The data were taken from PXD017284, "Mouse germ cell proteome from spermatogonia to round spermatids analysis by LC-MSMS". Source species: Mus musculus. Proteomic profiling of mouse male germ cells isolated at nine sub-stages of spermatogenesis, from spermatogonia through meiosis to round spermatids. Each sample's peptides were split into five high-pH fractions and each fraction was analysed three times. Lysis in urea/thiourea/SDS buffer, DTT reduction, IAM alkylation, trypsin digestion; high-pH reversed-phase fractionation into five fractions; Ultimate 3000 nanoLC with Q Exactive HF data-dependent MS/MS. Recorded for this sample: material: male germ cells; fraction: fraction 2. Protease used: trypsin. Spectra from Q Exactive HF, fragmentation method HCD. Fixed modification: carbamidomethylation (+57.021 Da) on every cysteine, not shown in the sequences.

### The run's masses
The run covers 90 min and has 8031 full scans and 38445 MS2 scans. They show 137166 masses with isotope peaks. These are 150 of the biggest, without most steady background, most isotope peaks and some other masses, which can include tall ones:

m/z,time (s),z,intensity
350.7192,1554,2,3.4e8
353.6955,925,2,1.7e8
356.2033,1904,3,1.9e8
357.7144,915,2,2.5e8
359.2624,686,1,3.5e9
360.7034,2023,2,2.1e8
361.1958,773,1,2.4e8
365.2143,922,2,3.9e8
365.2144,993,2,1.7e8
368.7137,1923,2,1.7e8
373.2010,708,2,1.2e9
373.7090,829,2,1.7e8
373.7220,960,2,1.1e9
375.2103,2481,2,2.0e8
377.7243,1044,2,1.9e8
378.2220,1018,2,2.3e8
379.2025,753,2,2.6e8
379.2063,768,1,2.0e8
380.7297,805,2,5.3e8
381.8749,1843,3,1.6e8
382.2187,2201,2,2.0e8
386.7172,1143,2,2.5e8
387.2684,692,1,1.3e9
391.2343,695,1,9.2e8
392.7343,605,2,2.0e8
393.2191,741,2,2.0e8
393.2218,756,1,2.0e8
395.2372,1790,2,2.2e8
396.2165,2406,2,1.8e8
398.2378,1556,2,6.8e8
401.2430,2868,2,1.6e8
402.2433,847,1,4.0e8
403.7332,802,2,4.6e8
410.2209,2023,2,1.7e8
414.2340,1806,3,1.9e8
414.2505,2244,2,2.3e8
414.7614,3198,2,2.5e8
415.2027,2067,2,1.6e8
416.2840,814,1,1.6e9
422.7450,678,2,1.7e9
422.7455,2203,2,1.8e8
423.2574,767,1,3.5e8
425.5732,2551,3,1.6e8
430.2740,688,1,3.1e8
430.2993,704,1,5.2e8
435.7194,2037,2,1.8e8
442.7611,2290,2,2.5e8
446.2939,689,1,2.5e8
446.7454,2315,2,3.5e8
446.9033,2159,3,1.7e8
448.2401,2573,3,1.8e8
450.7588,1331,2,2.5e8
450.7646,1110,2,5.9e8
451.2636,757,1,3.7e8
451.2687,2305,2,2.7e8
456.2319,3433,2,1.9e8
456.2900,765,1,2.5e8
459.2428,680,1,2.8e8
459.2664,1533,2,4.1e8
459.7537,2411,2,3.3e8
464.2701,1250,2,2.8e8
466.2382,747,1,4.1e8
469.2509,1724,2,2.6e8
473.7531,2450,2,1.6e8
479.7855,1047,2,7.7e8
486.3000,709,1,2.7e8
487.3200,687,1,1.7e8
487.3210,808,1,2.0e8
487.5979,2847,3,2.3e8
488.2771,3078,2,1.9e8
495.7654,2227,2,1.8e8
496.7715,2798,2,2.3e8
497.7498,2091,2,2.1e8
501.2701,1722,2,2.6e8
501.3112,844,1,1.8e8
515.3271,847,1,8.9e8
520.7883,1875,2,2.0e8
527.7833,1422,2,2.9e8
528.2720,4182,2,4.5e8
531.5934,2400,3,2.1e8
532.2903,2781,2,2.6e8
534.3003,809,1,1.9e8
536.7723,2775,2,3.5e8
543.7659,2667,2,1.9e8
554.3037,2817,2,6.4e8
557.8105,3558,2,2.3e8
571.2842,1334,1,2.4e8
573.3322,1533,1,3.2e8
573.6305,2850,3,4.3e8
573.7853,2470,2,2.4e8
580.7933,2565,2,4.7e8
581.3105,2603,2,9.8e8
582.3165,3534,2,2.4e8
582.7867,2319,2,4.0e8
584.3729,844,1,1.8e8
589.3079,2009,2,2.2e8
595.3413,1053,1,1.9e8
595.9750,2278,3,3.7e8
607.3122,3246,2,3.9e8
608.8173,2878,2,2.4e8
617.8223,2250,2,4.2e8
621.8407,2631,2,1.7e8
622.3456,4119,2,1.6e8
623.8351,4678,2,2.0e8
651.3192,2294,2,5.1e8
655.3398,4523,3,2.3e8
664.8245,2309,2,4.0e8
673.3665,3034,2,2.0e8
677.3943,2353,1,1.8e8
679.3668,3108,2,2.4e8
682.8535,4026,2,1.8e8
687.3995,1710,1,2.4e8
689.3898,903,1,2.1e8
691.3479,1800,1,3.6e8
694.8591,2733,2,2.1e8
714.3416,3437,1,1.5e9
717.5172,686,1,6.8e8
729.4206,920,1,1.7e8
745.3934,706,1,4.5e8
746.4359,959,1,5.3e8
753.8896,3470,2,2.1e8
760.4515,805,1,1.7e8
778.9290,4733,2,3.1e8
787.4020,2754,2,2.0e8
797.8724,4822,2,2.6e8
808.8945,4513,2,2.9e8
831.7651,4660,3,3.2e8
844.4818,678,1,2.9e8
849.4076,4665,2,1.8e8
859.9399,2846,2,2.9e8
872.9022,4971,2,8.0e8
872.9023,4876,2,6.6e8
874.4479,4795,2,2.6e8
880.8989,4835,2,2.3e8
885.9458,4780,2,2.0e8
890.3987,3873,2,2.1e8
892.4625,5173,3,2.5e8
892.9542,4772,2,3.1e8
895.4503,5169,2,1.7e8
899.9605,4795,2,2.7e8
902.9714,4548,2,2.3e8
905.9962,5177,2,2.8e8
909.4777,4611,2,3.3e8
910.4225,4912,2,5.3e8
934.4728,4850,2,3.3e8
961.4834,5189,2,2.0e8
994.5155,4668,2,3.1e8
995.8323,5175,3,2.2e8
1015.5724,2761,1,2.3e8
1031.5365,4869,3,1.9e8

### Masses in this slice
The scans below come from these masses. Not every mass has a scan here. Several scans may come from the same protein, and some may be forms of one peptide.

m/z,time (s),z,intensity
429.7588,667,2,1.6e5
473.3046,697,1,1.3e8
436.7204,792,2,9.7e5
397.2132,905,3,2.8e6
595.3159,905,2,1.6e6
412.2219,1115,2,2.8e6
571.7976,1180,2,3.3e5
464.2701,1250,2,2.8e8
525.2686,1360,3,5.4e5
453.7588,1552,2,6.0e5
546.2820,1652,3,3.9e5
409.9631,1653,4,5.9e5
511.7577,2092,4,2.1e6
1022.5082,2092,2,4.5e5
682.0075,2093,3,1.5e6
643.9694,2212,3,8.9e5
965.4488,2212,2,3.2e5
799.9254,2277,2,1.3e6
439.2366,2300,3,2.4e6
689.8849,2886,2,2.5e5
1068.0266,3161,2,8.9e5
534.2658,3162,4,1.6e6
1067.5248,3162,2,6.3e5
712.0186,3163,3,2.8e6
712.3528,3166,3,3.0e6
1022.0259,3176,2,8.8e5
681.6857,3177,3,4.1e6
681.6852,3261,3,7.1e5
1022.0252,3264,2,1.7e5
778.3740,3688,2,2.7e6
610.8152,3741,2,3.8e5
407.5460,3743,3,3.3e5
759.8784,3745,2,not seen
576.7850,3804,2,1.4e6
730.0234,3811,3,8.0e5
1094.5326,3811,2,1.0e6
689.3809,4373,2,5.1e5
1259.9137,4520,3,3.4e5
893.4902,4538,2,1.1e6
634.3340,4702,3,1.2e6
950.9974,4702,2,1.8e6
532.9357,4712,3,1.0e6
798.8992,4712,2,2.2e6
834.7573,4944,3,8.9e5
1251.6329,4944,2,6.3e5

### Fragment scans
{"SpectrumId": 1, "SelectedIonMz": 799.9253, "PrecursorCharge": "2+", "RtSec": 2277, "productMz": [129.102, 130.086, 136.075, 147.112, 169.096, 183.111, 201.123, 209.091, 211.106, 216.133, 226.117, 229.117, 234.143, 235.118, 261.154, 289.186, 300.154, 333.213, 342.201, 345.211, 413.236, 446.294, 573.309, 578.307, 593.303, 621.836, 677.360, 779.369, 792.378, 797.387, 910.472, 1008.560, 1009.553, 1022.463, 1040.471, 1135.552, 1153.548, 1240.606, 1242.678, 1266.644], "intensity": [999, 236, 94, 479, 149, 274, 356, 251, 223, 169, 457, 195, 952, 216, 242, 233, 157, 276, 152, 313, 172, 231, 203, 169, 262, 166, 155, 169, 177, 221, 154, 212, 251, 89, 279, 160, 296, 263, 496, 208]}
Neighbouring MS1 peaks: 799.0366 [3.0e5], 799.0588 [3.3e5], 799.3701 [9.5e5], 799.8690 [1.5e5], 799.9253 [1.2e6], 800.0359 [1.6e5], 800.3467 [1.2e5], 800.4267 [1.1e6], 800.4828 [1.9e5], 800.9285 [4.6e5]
Ion assignments: none made
Top candidate: no peptide assigned

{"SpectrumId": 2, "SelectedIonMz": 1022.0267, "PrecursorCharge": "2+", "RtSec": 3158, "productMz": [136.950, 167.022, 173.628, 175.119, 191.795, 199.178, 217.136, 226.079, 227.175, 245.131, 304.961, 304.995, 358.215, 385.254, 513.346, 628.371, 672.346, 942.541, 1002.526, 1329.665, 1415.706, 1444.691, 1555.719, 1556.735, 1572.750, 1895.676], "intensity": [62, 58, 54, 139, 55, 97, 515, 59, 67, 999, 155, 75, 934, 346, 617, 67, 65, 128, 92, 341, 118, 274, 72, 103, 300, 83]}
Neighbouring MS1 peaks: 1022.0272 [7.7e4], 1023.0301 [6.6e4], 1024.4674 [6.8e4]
Ion assignments: 175.119 y1; 199.178 internal IL-CO; 217.136 a2; 227.175 internal IL; 245.131 b2; 358.215 b3; 385.254 y3; 513.346 y4; 628.371 y5; 942.541 y8; 1329.665 y12; 1415.706 b13; 1444.691 y13; 1555.719 y14-NH3; 1572.750 y14
Top candidate: MILIQDGSQN[Deamidated]TNVDKPLR
Assignment confidence: high, 95%
From: Far upstream element-binding protein 2 (Khsrp, Q3U0V1)

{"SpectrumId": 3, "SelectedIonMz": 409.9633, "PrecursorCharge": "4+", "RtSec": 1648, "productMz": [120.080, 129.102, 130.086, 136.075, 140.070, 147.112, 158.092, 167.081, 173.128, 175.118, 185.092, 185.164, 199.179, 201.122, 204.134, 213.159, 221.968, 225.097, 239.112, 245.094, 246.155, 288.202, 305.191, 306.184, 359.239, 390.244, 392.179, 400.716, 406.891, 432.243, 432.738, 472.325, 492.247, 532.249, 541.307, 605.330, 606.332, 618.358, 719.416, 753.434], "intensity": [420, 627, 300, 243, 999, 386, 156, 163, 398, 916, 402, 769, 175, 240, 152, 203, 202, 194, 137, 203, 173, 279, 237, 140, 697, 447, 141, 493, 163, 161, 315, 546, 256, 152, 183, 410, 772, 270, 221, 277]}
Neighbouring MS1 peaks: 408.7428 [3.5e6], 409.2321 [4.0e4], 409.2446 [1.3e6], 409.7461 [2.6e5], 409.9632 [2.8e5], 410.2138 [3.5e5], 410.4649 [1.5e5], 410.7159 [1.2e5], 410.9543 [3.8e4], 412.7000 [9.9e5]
Ion assignments: 158.092 y1-NH3; 175.118 y1; 246.155 y2; 305.191 y5²⁺; 359.239 y3; 406.891 y11³⁺; 432.243 y8-H2O²⁺; 432.738 y8-NH3²⁺; 472.325 y4; 541.307 y10²⁺; 753.434 y7
Top candidate: ETSTHSLQGSHILAR
Assignment confidence: very high, 99%
From: Protein Daple (Ccdc88c, Q6VGS5)

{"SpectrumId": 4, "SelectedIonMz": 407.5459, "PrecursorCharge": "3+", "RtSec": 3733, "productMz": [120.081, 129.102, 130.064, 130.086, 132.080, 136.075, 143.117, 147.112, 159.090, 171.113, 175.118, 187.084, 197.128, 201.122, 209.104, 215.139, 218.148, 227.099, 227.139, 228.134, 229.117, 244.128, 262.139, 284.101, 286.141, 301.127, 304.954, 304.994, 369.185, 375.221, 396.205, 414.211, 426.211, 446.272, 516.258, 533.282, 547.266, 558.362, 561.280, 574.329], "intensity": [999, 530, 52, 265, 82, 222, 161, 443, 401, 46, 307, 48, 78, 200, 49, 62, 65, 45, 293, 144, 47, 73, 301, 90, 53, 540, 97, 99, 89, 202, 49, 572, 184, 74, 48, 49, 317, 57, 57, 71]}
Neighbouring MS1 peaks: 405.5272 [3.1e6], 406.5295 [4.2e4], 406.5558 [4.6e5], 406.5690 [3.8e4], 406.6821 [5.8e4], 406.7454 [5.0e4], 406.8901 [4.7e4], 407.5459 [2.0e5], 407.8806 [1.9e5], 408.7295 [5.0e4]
Ion assignments: 120.081 imm. F; 129.102 y1-H2O; 130.086 y1-NH3; 136.075 imm. Y; 143.117 internal IG-CO; 147.112 y1; 171.113 internal IG; 201.122 internal DL-CO; 229.117 internal DL; 244.128 y2-H2O; 262.139 y2; 301.127 b2; 375.221 y3; 396.205 b3-H2O; 414.211 b3; 533.282 a4; 547.266 y5; 561.280 b4
Top candidate: YHLFIGDLDK
Assignment confidence: very high, 99%
From: Protein Shroom4 (Shroom4, Q1W617)

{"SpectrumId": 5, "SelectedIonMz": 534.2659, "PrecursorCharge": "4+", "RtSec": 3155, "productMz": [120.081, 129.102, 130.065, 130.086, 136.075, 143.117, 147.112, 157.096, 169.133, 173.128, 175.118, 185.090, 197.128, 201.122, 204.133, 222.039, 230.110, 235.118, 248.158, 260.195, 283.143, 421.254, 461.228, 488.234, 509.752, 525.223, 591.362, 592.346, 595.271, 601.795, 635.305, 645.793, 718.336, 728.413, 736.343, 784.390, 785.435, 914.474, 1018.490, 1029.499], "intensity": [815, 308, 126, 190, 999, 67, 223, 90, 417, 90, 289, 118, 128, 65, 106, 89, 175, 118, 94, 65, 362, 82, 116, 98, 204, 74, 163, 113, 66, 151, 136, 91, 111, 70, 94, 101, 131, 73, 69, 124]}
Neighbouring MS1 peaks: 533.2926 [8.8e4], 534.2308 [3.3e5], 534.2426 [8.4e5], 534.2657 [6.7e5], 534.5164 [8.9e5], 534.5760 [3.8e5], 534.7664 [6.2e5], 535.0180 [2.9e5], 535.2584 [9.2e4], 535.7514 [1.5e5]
Ion assignments: 120.081 imm. F; 129.102 y1-H2O; 130.086 y1-NH3; 136.075 imm. Y; 147.112 y1; 169.133 internal PV-CO; 185.090 b3-H2O²⁺; 197.128 internal PV; 235.118 internal PH; 248.158 y2; 461.228 y7²⁺; 488.234 b4; 509.752 y8²⁺; 601.795 y10²⁺; 635.305 b5; 718.336 b6-H2O; 736.343 b6; 784.390 y6; 1018.490 y8
Top candidate: KEETFTPVPSPHYMEITK
Assignment confidence: very high, 99%
From: DNA replication complex GINS protein PSF2 (Gins2, Q9D600)

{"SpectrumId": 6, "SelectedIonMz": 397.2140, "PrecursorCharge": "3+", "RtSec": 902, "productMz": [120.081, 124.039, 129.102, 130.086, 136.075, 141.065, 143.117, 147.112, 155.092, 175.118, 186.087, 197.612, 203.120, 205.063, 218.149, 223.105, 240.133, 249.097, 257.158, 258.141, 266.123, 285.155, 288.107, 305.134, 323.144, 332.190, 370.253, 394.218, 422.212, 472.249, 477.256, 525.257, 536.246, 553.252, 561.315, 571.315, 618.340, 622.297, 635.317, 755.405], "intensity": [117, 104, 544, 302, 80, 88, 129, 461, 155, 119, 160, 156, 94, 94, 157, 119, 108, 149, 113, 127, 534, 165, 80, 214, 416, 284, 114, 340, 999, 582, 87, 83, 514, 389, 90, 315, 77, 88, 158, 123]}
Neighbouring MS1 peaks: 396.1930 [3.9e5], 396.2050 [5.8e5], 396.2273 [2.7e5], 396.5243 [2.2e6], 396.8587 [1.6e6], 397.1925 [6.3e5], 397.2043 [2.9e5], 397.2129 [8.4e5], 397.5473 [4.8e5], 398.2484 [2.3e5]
Ion assignments: 129.102 y1-H2O; 130.086 y1-NH3; 147.112 y1; 218.149 y2; 561.315 y5; 618.340 y6; 755.405 y7
Top candidate: LPSHHGLTEAK
Assignment confidence: high, 90%
From: Phosphatidylinositol-3,5-bisphosphate 3-phosphatase MTMR14 (Mtmr14, Q8VEL2)

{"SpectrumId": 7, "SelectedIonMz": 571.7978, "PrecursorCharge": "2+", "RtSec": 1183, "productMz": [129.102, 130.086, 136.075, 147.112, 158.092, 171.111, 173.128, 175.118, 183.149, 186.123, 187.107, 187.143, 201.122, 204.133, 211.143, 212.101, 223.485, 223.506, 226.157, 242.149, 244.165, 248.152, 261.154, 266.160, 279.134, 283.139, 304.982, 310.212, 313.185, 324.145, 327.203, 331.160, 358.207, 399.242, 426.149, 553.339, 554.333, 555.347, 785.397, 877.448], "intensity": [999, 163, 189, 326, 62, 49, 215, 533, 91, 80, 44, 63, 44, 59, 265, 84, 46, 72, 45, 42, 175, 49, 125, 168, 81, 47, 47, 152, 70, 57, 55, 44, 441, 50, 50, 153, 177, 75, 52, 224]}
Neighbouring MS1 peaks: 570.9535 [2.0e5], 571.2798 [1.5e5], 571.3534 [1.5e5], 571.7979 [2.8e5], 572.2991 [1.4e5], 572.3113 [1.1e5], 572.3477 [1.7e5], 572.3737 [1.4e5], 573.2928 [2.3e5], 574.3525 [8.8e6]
Ion assignments: 129.102 y1-H2O; 130.086 y1-NH3; 147.112 y1; 186.123 y2-H2O; 187.107 y2-NH3; 204.133 y2; 212.101 internal PGG; 248.152 b2-H2O; 261.154 y3; 266.160 b2; 358.207 y4; 785.397 b7
Top candidate: HKGEVSFPGGK
Assignment confidence: very high, 99%
From: Mitochondrial coenzyme A diphosphatase NUDT8 (Nudt8, Q9CR24)

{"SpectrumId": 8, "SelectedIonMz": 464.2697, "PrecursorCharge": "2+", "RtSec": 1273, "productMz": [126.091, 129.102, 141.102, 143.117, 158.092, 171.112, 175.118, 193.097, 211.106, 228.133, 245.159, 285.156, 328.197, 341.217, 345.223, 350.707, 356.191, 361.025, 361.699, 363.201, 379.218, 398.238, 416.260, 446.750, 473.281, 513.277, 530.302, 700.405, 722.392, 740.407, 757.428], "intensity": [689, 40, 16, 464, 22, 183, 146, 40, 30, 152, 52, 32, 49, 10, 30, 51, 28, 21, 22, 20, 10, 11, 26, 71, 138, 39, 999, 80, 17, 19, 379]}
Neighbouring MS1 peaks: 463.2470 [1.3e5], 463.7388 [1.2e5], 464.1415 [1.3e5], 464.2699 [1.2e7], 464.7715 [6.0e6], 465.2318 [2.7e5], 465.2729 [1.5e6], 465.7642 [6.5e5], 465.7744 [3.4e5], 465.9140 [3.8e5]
Ion assignments: none made
Top candidate: no reliable match

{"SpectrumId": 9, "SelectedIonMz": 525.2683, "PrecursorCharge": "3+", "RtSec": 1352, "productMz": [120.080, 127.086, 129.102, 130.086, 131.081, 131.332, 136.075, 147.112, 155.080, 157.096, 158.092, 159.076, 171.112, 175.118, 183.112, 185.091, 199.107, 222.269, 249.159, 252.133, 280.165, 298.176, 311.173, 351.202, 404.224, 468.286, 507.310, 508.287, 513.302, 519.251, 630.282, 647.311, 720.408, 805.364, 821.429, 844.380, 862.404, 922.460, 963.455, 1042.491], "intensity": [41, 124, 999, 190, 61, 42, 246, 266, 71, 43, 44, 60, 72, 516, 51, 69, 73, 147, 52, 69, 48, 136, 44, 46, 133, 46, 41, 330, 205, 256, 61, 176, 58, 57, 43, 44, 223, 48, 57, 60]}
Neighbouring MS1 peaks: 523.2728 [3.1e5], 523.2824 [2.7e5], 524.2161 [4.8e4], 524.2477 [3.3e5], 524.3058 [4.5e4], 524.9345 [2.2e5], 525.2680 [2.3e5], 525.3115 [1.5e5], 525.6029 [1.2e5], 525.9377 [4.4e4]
Ion assignments: 157.096 b3²⁺; 158.092 y1-NH3; 175.118 y1; 199.107 b2-NH3; 280.165 internal PSL-H2O; 298.176 internal PSL; 404.224 y3; 513.302 b5; 519.251 y4; 630.282 y5-NH3; 647.311 y5; 844.380 y8-H2O; 862.404 y8; 963.455 y9; 1042.491 y10-H2O
Top candidate: KSPSLPTGGTQDQTR as its M+1 isotope
Assignment confidence: very high, 99%
From: Protein Shroom4 (Shroom4, Q1W617)

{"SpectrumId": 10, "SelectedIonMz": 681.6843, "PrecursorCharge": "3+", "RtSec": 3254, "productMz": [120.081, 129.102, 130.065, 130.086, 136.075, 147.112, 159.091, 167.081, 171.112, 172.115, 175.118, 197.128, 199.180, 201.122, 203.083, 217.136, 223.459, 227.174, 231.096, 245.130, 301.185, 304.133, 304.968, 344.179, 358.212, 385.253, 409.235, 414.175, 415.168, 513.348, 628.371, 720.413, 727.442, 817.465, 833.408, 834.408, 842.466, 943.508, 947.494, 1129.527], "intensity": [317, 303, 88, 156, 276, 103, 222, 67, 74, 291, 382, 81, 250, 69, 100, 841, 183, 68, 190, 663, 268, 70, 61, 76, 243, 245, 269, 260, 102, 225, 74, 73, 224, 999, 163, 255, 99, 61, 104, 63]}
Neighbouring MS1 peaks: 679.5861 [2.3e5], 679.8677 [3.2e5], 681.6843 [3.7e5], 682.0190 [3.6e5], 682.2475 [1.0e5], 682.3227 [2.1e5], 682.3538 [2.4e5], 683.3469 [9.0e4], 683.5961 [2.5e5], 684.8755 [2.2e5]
Same neutral mass as scan 2, in a different charge state, but 2 min later. A modification may sit on another residue here, which would move the fragments between the two sites. Shared peaks include that scan's b2, b3, y1, y3, y4 and y5.
Ion assignments: 175.118 y1; 217.136 a2; 245.130 b2; 358.212 b3; 385.253 y3; 513.348 y4; 628.371 y5; 727.442 y6; 834.408 y15-H2O²⁺; 842.466 y7; 943.508 y8; 947.494 y17-H2O²⁺
Top candidate: MILIQDGSQNTN[Deamidated]VDKPLR
Assignment confidence: very high, 98%
From: Far upstream element-binding protein 2 (Khsrp, Q3U0V1)

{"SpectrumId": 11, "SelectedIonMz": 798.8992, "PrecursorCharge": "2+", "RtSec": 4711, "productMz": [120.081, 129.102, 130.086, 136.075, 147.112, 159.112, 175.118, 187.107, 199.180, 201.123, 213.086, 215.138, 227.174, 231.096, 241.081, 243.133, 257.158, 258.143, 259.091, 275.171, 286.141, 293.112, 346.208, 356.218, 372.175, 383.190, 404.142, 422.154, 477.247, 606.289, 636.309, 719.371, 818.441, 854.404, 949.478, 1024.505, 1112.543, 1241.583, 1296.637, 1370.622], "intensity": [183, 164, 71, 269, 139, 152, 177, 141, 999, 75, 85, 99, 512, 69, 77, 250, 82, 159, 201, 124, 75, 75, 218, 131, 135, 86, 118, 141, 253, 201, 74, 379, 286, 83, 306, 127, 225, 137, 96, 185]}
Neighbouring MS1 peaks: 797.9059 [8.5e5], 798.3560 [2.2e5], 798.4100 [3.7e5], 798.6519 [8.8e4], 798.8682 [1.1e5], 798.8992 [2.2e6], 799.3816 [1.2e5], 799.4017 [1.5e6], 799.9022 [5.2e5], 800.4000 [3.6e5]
Ion assignments: 129.102 y1-H2O; 130.086 y1-NH3; 136.075 imm. Y; 147.112 y1; 199.180 a2; 215.138 internal LE-CO; 227.174 b2; 231.096 internal EE-CO; 241.081 internal EE-H2O; 243.133 internal LE; 257.158 y2-H2O; 258.143 y2-NH3; 259.091 internal EE; 275.171 y2; 293.112 internal EY; 346.208 y3; 356.218 b3; 372.175 internal LEE; 404.142 internal EEY-H2O; 422.154 internal EEY; 477.247 y4; 606.289 y5; 719.371 y6; 818.441 y7; 949.478 y8; 1112.543 y9; 1241.583 y10; 1370.622 y11
Top candidate: LLEEYMVLEMAQK
Assignment confidence: very high, 99%
From: Protein Daple (Ccdc88c, Q6VGS5)

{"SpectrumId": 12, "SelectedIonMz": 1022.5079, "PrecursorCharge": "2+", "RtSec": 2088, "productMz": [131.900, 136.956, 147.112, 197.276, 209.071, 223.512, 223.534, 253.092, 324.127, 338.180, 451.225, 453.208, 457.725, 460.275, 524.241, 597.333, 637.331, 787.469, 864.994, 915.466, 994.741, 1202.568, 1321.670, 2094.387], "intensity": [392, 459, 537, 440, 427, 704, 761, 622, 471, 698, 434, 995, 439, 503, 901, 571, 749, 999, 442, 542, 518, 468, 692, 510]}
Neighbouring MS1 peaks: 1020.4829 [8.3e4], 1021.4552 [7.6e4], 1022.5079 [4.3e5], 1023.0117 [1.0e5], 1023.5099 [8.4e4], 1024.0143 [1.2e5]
Ion assignments: 147.112 y1; 324.127 internal HDA; 338.180 b3; 451.225 internal IHEA; 453.208 b4; 460.275 y4; 524.241 b5; 597.333 y5; 637.331 b6
Top candidate: SLHDALSGHTSNNIHEAIK
Assignment confidence: high, 90%
From: Elongator complex protein 3 (Elp3, Q9CZX0)

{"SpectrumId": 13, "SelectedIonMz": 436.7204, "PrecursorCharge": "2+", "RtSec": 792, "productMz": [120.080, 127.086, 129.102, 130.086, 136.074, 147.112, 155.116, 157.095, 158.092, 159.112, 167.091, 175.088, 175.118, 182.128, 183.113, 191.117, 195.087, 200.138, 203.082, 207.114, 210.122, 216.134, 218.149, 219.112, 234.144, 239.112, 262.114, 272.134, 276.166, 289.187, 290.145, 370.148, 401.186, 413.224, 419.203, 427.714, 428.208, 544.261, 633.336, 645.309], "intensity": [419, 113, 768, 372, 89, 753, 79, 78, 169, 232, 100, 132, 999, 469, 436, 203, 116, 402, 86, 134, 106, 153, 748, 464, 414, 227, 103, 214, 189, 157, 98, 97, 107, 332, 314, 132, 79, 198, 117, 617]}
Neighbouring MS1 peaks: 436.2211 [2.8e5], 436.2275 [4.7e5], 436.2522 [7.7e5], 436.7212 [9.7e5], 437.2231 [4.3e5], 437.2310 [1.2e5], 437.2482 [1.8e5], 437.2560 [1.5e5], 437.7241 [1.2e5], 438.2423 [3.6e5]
Ion assignments: 158.092 y1-NH3; 175.118 y1; 200.138 a2; 210.122 b2-H2O; 276.166 y2; 413.224 y3; 427.714 parent-H2O²⁺; 428.208 parent-NH3²⁺; 544.261 y4; 645.309 y5
Top candidate: QVTMHTR
Assignment confidence: very high, 99%
From: Protein Daple (Ccdc88c, Q6VGS5)

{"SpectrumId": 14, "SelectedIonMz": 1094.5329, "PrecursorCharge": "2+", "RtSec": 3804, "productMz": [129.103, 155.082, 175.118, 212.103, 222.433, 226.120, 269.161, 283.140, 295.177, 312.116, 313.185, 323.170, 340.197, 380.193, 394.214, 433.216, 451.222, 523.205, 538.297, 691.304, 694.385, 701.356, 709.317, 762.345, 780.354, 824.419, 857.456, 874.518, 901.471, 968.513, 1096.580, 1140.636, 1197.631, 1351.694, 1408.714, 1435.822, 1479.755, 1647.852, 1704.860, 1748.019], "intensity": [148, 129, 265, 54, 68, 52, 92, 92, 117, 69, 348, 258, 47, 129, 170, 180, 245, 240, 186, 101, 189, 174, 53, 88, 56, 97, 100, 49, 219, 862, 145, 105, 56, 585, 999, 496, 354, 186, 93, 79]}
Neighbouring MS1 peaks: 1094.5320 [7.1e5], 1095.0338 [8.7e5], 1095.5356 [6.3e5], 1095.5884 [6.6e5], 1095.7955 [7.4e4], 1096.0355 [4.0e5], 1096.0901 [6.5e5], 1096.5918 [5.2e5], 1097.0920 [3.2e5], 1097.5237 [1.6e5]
Ion assignments: 155.082 internal GP; 175.118 y1; 212.103 internal GPG; 226.120 internal QP; 283.140 internal QPG; 312.116 b3-H2O; 323.170 internal PGPA; 523.205 b6-H2O; 538.297 y4; 691.304 b8-H2O; 701.356 y5; 709.317 b8; 762.345 b9-H2O; 780.354 b9; 824.419 y16²⁺; 901.471 y18²⁺; 968.513 y8; 1096.580 y9; 1197.631 y10; 1351.694 y12; 1408.714 y13; 1479.755 y14; 1647.852 y16; 1704.860 y17
Top candidate: EEAGPGPAAGPGTQPGLYSYIR
Assignment confidence: very high, 99%
From: tRNA (uracil-5-)-methyltransferase homolog A (Trmt2a, Q8BNV1)

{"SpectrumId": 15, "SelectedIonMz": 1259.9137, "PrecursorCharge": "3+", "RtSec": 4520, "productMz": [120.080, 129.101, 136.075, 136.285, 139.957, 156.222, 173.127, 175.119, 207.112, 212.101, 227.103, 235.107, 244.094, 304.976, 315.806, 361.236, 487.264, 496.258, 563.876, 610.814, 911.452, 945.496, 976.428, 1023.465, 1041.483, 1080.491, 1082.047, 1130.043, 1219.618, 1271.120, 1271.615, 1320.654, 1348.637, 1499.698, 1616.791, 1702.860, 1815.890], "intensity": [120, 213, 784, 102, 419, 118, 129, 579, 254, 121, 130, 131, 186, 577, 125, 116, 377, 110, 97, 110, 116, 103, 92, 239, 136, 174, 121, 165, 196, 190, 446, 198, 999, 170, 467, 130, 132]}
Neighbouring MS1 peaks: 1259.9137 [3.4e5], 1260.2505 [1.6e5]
Ion assignments: 136.075 imm. Y; 175.119 y1; 244.094 b3-H2O; 487.264 y4; 1023.465 y8; 1130.043 y19²⁺; 1271.120 y22²⁺; 1271.615 y22²⁺ isotope; 1348.637 y11; 1499.698 y26²⁺
Top candidate: SSSIGSMESLEQPGQPTYEGHLLPIDQNMYPSQR as its M+1 isotope
Assignment confidence: low, 55%
Alternatives: other [low, 45%]
From: Protein Shroom4 (Shroom4, Q1W617), if the peptide is right

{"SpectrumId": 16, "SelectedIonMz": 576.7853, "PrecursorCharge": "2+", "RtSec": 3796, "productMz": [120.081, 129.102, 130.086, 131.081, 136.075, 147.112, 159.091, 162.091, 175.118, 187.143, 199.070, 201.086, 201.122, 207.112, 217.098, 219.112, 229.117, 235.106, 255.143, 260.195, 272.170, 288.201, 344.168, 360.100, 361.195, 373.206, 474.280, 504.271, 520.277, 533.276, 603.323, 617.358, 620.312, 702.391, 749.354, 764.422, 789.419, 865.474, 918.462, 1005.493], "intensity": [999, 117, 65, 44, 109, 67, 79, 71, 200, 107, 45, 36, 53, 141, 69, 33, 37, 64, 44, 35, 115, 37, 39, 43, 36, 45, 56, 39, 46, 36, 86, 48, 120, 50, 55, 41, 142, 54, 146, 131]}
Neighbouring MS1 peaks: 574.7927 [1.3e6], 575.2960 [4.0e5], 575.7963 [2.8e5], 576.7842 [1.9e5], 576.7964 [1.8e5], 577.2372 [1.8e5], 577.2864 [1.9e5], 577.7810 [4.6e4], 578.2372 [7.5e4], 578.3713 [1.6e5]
Ion assignments: 120.081 imm. F; 159.091 imm. W; 175.118 y1; 201.122 internal VE-CO; 207.112 a2; 217.098 b2-H2O; 229.117 internal VE; 235.106 b2; 344.168 y2-NH3; 361.195 y2; 474.280 y3; 603.323 y4; 702.391 y5; 789.419 y6; 918.462 y7; 1005.493 y8
Top candidate: FSESVELWR
Assignment confidence: very high, 99%
From: Histone acetyltransferase KAT6A (Kat6a, Q8BZ21)
Likely also present: SAQTFLSEIR [z=2] - 288.201 y2; 504.271 y4; 617.358 y5; 764.422 y6; 865.474 y7

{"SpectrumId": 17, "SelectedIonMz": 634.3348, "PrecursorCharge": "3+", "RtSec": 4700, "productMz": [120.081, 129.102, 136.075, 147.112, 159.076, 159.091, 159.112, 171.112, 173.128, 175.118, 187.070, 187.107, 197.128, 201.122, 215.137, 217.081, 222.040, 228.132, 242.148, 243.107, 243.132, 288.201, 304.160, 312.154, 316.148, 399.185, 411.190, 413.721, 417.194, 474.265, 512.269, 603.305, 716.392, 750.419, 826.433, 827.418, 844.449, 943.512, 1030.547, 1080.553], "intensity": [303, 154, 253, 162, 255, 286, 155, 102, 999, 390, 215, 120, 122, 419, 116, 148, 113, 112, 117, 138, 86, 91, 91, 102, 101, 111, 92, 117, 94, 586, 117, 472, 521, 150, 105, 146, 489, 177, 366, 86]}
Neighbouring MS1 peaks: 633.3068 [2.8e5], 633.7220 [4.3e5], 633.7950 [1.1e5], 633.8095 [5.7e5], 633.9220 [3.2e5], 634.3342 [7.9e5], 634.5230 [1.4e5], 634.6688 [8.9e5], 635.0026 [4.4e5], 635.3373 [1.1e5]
Ion assignments: 159.076 internal EG-CO; 159.112 internal VS-CO; 171.112 internal GL; 173.128 a2; 175.118 y1; 187.070 internal EG; 187.107 internal VS; 197.128 internal TL-H2O; 201.122 b2; 215.137 internal TL; 217.081 internal DT; 228.132 internal VQ; 242.148 internal LQ; 243.107 internal QN; 243.132 internal LE; 304.160 y2; 316.148 b3; 399.185 b4-H2O; 413.721 y7-H2O²⁺; 417.194 b4; 474.265 y4; 512.269 b5-H2O; 603.305 y5; 716.392 y6; 826.433 y7-H2O; 827.418 y7-NH3; 844.449 y7; 943.512 y8; 1030.547 y9
Top candidate: SLDTLQNVSVQLEGLER
Assignment confidence: very high, 99%
From: Protein Daple (Ccdc88c, Q6VGS5)

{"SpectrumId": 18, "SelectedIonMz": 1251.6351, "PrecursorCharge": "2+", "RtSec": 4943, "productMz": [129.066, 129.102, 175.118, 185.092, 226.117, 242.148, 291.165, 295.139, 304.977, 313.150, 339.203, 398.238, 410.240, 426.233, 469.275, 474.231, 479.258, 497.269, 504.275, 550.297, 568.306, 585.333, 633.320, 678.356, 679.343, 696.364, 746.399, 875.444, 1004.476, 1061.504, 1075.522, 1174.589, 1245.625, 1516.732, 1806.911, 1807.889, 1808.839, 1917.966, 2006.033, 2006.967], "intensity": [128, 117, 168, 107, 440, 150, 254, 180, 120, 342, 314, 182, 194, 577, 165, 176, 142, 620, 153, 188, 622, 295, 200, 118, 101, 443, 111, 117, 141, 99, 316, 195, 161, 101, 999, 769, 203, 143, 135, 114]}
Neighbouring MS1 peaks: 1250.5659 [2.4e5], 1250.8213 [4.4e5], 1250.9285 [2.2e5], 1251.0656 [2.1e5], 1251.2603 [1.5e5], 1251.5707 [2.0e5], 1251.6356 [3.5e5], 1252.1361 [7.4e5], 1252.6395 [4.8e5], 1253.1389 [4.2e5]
Ion assignments: 129.102 y1-H2O; 185.092 b2; 226.117 internal PQ; 242.148 internal QL; 291.165 y3; 295.139 b3-H2O; 313.150 b3; 339.203 internal PQL; 398.238 a4; 410.240 internal PQLA; 426.233 b4; 469.275 a5; 479.258 b5-H2O; 497.269 b5; 504.275 y5; 550.297 b6-H2O; 568.306 b6; 633.320 y6; 678.356 b7-H2O; 679.343 b7-NH3; 696.364 b7; 746.399 y7; 875.444 y8; 1004.476 y9; 1075.522 y10; 1174.589 y11; 1245.625 y12; 1806.911 y17
Top candidate: SPQLAAQPSTYLAVAEELENVSGK
Assignment confidence: very high, 99%
From: Retinol dehydrogenase 13 (Rdh13, Q8CEE7)

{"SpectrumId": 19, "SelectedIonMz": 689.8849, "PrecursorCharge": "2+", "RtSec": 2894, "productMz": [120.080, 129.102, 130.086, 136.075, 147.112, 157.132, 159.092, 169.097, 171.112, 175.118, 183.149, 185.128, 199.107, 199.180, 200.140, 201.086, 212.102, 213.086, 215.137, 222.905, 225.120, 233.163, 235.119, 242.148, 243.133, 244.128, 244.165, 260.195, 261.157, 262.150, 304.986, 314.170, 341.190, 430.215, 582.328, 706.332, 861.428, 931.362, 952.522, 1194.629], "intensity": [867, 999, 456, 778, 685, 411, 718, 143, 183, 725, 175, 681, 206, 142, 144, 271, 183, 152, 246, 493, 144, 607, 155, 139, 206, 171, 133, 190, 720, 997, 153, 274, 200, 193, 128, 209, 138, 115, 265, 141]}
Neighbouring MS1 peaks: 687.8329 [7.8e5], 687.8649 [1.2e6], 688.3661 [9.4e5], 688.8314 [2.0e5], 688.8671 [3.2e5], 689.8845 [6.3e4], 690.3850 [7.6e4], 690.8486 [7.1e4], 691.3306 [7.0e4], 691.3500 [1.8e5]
Ion assignments: 129.102 y1-H2O; 130.086 y1-NH3; 147.112 y1; 157.132 a2; 185.128 b2; 314.170 b3; 341.190 y3; 582.328 y5; 952.522 y8; 1194.629 y10
Top candidate: IAELELQLQHGK
Assignment confidence: very high, 98%
From: Focadhesin (Focad, A2AKG8)

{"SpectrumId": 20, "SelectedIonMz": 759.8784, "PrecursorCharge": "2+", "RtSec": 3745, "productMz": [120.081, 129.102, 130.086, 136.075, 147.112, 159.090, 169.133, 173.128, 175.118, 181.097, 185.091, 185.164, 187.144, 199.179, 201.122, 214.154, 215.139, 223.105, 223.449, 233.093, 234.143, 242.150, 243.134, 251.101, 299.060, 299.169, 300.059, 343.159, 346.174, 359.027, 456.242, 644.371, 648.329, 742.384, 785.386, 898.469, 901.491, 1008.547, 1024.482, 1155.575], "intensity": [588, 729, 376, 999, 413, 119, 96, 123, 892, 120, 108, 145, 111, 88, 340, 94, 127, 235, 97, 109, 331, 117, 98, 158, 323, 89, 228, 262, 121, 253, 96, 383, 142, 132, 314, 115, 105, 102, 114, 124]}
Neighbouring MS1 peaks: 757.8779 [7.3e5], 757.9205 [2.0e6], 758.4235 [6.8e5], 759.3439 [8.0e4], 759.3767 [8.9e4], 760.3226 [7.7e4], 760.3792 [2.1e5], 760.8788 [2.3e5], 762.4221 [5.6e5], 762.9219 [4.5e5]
Ion assignments: 129.102 y1-H2O; 130.086 y1-NH3; 136.075 imm. Y; 147.112 y1; 159.090 imm. W; 223.105 a2; 233.093 b2-H2O; 234.143 y2; 251.101 b2; 346.174 b3-H2O; 648.329 y5; 785.386 y6; 898.469 y7; 1155.575 y9
Top candidate: YSLEQIHWEVSK
Assignment confidence: very high, 99%
From: F-box/LRR-repeat protein 3 (Fbxl3, Q8C4V4)

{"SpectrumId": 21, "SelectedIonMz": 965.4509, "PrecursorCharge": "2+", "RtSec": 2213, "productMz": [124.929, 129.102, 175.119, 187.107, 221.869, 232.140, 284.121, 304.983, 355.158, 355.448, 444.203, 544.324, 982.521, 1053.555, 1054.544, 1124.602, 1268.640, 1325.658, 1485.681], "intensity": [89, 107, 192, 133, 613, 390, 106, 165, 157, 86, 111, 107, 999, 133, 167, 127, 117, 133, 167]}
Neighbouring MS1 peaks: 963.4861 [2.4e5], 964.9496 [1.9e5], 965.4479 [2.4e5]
Ion assignments: 175.119 y1; 187.107 a2; 284.121 b3-H2O; 355.158 b4-H2O; 444.203 b5; 544.324 y4; 982.521 y8; 1053.555 y9; 1124.602 y10; 1268.640 y12; 1325.658 y13; 1485.681 y14
Top candidate: DVSAACGGSAAPGFHQQLR as its M+1 isotope
Assignment confidence: high, 90%
From: Histone acetyltransferase KAT6A (Kat6a, Q8BZ21)

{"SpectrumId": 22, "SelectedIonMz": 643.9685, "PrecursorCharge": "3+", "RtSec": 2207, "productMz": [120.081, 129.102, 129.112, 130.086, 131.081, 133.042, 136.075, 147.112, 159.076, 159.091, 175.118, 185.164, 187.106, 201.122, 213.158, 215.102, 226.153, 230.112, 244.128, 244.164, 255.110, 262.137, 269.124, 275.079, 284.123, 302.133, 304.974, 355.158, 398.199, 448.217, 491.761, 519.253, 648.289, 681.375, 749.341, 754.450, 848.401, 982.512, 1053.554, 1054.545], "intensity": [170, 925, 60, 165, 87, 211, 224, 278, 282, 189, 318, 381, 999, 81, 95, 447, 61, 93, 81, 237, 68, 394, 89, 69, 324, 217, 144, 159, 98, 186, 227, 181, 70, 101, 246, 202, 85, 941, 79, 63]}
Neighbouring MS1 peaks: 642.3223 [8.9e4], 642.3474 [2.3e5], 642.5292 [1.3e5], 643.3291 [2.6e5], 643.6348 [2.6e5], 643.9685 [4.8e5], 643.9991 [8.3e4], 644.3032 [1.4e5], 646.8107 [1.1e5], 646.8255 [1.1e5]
Ion assignments: 120.081 imm. F; 129.112 imm. R; 131.081 internal SA-CO; 133.042 imm. C(cam); 159.076 internal SA; 175.118 y1; 187.106 a2; 215.102 b2; 230.112 internal SAA; 275.079 internal CGG; 284.123 b3-H2O; 302.133 b3; 355.158 b4-H2O; 491.761 y8²⁺; 681.375 y5; 982.512 y8; 1053.554 y9
Top candidate: DVSAACGGSAAPGFHQQLR as its M+1 isotope
Assignment confidence: high, 90%
From: Histone acetyltransferase KAT6A (Kat6a, Q8BZ21)

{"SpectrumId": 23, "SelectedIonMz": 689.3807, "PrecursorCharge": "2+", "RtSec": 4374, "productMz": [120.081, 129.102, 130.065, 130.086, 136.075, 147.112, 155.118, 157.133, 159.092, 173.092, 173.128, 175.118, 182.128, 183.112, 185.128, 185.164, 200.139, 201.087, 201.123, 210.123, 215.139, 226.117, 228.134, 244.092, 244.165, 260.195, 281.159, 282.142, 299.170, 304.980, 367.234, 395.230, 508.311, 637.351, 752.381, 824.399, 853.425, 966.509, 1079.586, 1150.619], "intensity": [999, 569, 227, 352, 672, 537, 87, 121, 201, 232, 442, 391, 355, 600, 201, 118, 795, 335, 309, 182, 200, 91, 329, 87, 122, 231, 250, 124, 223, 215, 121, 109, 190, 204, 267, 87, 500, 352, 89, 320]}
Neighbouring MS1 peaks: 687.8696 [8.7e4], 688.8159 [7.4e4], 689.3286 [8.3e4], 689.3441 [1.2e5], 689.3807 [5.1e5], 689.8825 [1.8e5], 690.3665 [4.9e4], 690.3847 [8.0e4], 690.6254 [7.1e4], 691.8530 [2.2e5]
Ion assignments: 120.081 imm. F; 129.102 y1-H2O; 130.086 y1-NH3; 147.112 y1; 157.133 internal AL-CO; 185.128 internal AL; 200.139 a2; 210.123 b2-H2O; 215.139 internal LT; 228.134 b2; 260.195 y2; 281.159 b3-H2O; 282.142 b3-NH3; 299.170 b3; 395.230 b4-NH3; 508.311 y4; 637.351 y5; 752.381 y6; 853.425 y7; 966.509 y8; 1079.586 y9; 1150.619 y10
Top candidate: QVALLTN[Deamidated]ETFLK
Assignment confidence: very high, 99%
From: Origin recognition complex subunit 3 (Orc3, Q9JK30)

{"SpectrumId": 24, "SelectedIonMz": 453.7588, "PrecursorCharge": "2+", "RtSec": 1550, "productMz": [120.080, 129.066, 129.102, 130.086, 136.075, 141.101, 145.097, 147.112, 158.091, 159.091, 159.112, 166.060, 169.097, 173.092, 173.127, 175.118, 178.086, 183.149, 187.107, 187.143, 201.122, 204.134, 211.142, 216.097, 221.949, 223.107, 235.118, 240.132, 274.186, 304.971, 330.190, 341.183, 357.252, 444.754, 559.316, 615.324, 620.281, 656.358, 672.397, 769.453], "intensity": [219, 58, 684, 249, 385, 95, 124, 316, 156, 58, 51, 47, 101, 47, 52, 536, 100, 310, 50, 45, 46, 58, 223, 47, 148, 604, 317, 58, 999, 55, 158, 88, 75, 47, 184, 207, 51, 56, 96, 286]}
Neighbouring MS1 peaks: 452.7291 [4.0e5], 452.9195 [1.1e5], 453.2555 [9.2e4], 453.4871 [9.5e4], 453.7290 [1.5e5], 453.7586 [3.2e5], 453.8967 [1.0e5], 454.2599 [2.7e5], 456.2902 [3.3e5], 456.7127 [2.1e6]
Ion assignments: 158.091 y1-NH3; 175.118 y1; 235.118 b2; 274.186 y2; 330.190 b3-H2O; 444.754 parent-H2O²⁺; 559.316 y5; 615.324 b6-H2O; 672.397 y6; 769.453 y7
Top candidate: HPIIGDVR
Assignment confidence: very high, 99%
From: 5-phosphohydroxy-L-lysine phospho-lyase (Phykpl, Q8R1K4)

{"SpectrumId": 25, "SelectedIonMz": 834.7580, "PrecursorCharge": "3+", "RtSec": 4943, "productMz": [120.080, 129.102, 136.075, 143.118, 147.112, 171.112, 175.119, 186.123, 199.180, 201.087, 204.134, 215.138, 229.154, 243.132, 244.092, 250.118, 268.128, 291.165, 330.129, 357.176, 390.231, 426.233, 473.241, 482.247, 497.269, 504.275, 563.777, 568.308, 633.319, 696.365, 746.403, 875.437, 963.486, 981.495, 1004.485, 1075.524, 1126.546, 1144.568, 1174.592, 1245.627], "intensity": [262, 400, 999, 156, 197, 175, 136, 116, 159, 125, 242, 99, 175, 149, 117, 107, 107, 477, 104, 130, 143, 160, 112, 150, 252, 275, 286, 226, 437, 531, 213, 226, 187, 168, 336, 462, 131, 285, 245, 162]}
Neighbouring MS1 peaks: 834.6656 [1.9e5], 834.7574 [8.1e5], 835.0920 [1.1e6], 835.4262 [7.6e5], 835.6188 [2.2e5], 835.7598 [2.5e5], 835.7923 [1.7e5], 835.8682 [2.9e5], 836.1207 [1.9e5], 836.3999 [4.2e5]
Same neutral mass as scan 18, in a different charge state and at about the same time. Shared peaks include that scan's y5, y6, y7, y8, y9, y10, y11 and y12.
Ion assignments: 129.102 y1-H2O; 136.075 imm. Y; 143.118 internal AV-CO; 147.112 y1; 171.112 internal AV; 186.123 y2-H2O; 201.087 internal AE; 204.134 y2; 215.138 internal EL-CO; 243.132 internal EL; 244.092 internal EN; 291.165 y3; 330.129 internal AEE; 357.176 internal LEN; 390.231 y4; 426.233 b4; 497.269 b5; 504.275 y5; 568.308 b6; 633.319 y6; 696.365 b7; 746.403 y7; 875.437 y8; 963.486 b10-H2O; 981.495 b10; 1004.485 y9; 1075.524 y10; 1126.546 b11-H2O; 1144.568 b11; 1174.592 y11; 1245.627 y12
Top candidate: SPQLAAQPSTYLAVAEELENVSGK
Assignment confidence: very high, 99%
From: Retinol dehydrogenase 13 (Rdh13, Q8CEE7)

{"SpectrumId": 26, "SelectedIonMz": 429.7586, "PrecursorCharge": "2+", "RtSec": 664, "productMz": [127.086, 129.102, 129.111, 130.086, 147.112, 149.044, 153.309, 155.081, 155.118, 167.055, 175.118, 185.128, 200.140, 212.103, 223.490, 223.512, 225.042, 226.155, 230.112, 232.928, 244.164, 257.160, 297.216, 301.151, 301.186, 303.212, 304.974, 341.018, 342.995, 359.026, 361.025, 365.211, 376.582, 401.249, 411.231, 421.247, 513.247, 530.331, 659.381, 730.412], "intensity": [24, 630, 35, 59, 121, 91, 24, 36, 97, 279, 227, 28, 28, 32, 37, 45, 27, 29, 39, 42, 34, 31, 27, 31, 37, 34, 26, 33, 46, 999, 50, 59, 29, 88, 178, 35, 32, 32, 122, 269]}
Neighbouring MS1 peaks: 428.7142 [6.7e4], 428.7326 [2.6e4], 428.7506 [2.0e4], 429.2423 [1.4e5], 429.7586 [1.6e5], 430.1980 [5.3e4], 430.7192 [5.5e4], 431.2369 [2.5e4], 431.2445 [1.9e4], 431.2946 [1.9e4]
Ion assignments: 129.111 imm. R; 175.118 y1; 200.140 b2; 257.160 y4-NH3²⁺; 301.186 a3; 303.212 y2; 421.247 parent-NH3²⁺; 530.331 y4; 659.381 y5; 730.412 y6
Top candidate: KAENIKR
Assignment confidence: high, 85%
Alternatives: other [very low, 15%]
From: tRNA (uracil-5-)-methyltransferase homolog A (Trmt2a, Q8BNV1)

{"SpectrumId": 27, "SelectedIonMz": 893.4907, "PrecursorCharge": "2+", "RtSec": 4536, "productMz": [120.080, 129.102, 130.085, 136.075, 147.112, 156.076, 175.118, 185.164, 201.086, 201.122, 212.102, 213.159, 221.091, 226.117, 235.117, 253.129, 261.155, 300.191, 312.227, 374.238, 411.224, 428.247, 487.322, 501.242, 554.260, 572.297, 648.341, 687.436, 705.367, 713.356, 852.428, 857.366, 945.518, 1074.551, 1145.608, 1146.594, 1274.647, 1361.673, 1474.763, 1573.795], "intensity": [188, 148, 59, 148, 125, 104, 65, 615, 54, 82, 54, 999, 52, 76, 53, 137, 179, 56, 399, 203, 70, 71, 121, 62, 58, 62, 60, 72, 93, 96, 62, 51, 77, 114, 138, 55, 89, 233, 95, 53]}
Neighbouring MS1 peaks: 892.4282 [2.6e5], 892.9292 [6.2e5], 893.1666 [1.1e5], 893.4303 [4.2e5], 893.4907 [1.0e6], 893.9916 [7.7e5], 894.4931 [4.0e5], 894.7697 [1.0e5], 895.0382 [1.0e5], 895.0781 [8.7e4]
Ion assignments: 129.102 y1-H2O; 130.085 y1-NH3; 147.112 y1; 185.164 a2; 201.086 internal EA; 201.122 internal LS; 213.159 b2; 261.155 y2; 300.191 internal VLS; 312.227 b3; 374.238 y3; 487.322 y4; 687.436 y6; 945.518 y8; 1145.608 y10; 1274.647 y11; 1361.673 y12; 1474.763 y13
Top candidate: VIVLSEAEEESLILNK
Assignment confidence: very high, 99%
From: Nuclear pore complex protein Nup88 (Nup88, Q8CEC0)

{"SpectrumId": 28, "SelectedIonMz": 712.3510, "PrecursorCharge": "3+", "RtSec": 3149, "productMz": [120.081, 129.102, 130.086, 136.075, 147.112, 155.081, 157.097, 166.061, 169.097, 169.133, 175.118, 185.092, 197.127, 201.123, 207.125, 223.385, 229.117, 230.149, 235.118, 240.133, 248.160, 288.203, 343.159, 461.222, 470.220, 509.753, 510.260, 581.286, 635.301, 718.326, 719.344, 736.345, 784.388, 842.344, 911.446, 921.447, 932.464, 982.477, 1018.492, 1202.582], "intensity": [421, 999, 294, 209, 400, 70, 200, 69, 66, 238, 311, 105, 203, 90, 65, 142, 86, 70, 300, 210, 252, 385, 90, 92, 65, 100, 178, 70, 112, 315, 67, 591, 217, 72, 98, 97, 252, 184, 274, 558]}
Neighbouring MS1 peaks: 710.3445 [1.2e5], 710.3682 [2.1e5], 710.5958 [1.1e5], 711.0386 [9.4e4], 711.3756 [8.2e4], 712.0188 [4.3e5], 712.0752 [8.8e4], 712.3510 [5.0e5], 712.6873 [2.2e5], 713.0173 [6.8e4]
Ion assignments: 120.081 imm. F; 129.102 y1-H2O; 130.086 y1-NH3; 136.075 imm. Y; 147.112 y1; 169.133 internal PV-CO; 185.092 b3-H2O²⁺; 197.127 internal PV; 207.125 internal PH-CO; 230.149 a2; 235.118 internal PH; 240.133 b2-H2O; 248.160 y2; 461.222 y7²⁺; 470.220 b4-H2O; 509.753 y8²⁺; 635.301 b5; 736.345 b6; 784.388 y6; 921.447 y7; 932.464 b8; 1018.492 y8; 1202.582 y10
Top candidate: KEETFTPVPSPHYMEITK as its M+1 isotope
Assignment confidence: high, 90%
From: DNA replication complex GINS protein PSF2 (Gins2, Q9D600)

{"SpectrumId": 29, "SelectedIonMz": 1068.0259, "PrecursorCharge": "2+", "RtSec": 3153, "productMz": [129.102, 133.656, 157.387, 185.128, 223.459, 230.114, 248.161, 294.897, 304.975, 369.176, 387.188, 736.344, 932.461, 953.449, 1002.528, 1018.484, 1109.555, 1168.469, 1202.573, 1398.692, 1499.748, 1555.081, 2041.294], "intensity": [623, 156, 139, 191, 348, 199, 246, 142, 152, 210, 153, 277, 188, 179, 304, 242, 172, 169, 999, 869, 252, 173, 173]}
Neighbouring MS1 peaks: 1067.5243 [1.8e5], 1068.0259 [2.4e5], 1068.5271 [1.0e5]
Ion assignments: 129.102 y1-H2O; 248.161 y2; 369.176 b3-H2O; 387.188 b3; 736.344 b6; 932.461 b8; 1018.484 y8; 1202.573 y10; 1398.692 y12; 1499.748 y13
Top candidate: KEETFTPVPSPHYMEITK as its M+1 isotope
Assignment confidence: high, 90%
From: DNA replication complex GINS protein PSF2 (Gins2, Q9D600)

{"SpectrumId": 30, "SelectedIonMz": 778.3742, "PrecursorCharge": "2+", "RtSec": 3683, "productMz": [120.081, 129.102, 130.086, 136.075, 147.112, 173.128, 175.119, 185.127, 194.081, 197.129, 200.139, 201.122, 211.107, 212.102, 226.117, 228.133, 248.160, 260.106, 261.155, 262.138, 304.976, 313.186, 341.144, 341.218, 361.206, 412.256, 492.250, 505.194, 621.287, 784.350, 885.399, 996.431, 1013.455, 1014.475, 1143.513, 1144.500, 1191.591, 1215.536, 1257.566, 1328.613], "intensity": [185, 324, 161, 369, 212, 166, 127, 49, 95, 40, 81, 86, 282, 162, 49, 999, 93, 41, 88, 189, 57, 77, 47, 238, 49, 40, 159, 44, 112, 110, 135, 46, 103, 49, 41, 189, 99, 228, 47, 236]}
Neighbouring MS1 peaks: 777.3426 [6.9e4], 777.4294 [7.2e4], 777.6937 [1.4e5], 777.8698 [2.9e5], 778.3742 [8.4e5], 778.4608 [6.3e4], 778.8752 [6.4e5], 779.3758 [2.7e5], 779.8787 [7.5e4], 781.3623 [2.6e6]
Ion assignments: 129.102 y1-H2O; 130.086 y1-NH3; 136.075 imm. Y; 147.112 y1; 185.127 internal LA; 200.139 a2; 211.107 b2-NH3; 228.133 b2; 260.106 internal MQ; 262.138 y2; 313.186 internal QLA; 341.218 b3; 361.206 y3; 412.256 b4; 492.250 y4; 621.287 y5; 784.350 y6; 885.399 y7; 996.431 y8-NH3; 1013.455 y8; 1144.500 y9; 1215.536 y10; 1328.613 y11
Top candidate: VQLAMQTYEMVDK
Assignment confidence: very high, 99%
From: Inhibitor of growth protein 4 (Ing4, Q8C0D7) (or a close relative)

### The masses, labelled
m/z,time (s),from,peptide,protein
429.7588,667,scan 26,KAENIKR,Trmt2a
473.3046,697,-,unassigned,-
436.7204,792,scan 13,QVTMHTR,Ccdc88c
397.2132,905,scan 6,LPSHHGLTEAK,Mtmr14
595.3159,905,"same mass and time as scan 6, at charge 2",LPSHHGLTEAK,Mtmr14
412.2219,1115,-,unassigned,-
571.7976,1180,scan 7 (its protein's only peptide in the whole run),HKGEVSFPGGK,Nudt8 (rests on one peptide)
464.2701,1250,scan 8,unassigned,-
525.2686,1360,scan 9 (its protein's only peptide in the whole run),KSPSLPTGGTQDQTR as its M+1 isotope,Shroom4 (rests on one peptide)
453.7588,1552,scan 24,HPIIGDVR,Phykpl
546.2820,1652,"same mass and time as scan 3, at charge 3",ETSTHSLQGSHILAR,Ccdc88c
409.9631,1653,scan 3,ETSTHSLQGSHILAR,Ccdc88c
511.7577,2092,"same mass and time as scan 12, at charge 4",SLHDALSGHTSNNIHEAIK,Elp3
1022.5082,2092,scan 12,SLHDALSGHTSNNIHEAIK,Elp3
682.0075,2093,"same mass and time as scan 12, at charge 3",SLHDALSGHTSNNIHEAIK,Elp3
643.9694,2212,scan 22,DVSAACGGSAAPGFHQQLR as its M+1 isotope,Kat6a
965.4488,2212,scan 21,DVSAACGGSAAPGFHQQLR as its M+1 isotope,Kat6a
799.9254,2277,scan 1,unassigned,-
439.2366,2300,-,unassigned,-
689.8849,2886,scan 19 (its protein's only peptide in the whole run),IAELELQLQHGK,Focad (rests on one peptide)
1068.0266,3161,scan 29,KEETFTPVPSPHYMEITK as its M+1 isotope,Gins2
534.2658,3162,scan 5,KEETFTPVPSPHYMEITK,Gins2
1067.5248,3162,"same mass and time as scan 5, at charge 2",KEETFTPVPSPHYMEITK,Gins2
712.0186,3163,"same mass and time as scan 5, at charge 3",KEETFTPVPSPHYMEITK,Gins2
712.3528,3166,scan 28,KEETFTPVPSPHYMEITK as its M+1 isotope,Gins2
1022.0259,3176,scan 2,MILIQDGSQN[Deamidated]TNVDKPLR,Khsrp
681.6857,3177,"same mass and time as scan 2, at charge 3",MILIQDGSQN[Deamidated]TNVDKPLR,Khsrp
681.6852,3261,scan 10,MILIQDGSQNTN[Deamidated]VDKPLR,Khsrp
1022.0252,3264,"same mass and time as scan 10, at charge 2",MILIQDGSQNTN[Deamidated]VDKPLR,Khsrp
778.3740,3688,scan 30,VQLAMQTYEMVDK,Ing4 (or a close relative)
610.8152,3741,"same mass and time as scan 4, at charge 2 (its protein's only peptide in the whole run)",YHLFIGDLDK,Shroom4 (rests on one peptide)
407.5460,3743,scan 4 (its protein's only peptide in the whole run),YHLFIGDLDK,Shroom4 (rests on one peptide)
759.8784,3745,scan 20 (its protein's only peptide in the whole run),YSLEQIHWEVSK,Fbxl3 (rests on one peptide)
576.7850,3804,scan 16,FSESVELWR,Kat6a
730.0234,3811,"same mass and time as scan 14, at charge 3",EEAGPGPAAGPGTQPGLYSYIR,Trmt2a
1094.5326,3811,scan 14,EEAGPGPAAGPGTQPGLYSYIR,Trmt2a
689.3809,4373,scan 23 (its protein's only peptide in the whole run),QVALLTN[Deamidated]ETFLK,Orc3 (rests on one peptide)
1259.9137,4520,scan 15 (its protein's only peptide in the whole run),SSSIGSMESLEQPGQPTYEGHLLPIDQNMYPSQR as its M+1 isotope (uncertain),"Shroom4, if the peptide is right (rests on one peptide)"
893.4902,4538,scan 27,VIVLSEAEEESLILNK,Nup88
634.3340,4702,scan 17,SLDTLQNVSVQLEGLER,Ccdc88c
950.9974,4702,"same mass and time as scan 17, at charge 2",SLDTLQNVSVQLEGLER,Ccdc88c
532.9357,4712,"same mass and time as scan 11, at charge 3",LLEEYMVLEMAQK,Ccdc88c
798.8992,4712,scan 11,LLEEYMVLEMAQK,Ccdc88c
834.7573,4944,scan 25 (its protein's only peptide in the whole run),SPQLAAQPSTYLAVAEELENVSGK,Rdh13 (rests on one peptide)
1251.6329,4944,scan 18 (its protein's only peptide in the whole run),SPQLAAQPSTYLAVAEELENVSGK,Rdh13 (rests on one peptide)

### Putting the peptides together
- Scans 3, 11, 13 and 17: 4 peptides of Protein Daple (Ccdc88c, Q6VGS5). These scans cover residues 411-423, 678-694, 896-902 and 1831-1845 of its 2009 residues.
- Scans 4 and 9: 2 peptides of Protein Shroom4 (Shroom4, Q1W617). These scans cover residues 459-473 and 1347-1356 of its 1475 residues. Scan 15 may belong here too.
- Scans 14 and 26: 2 peptides of tRNA (uracil-5-)-methyltransferase homolog A (Trmt2a, Q8BNV1). These scans cover residues 33-54 and 516-522 of its 613 residues.
- Scans 16, 21 and 22: 2 peptides of Histone acetyltransferase KAT6A (Kat6a, Q8BZ21). These scans cover residues 130-148 and 940-948 of its 2003 residues.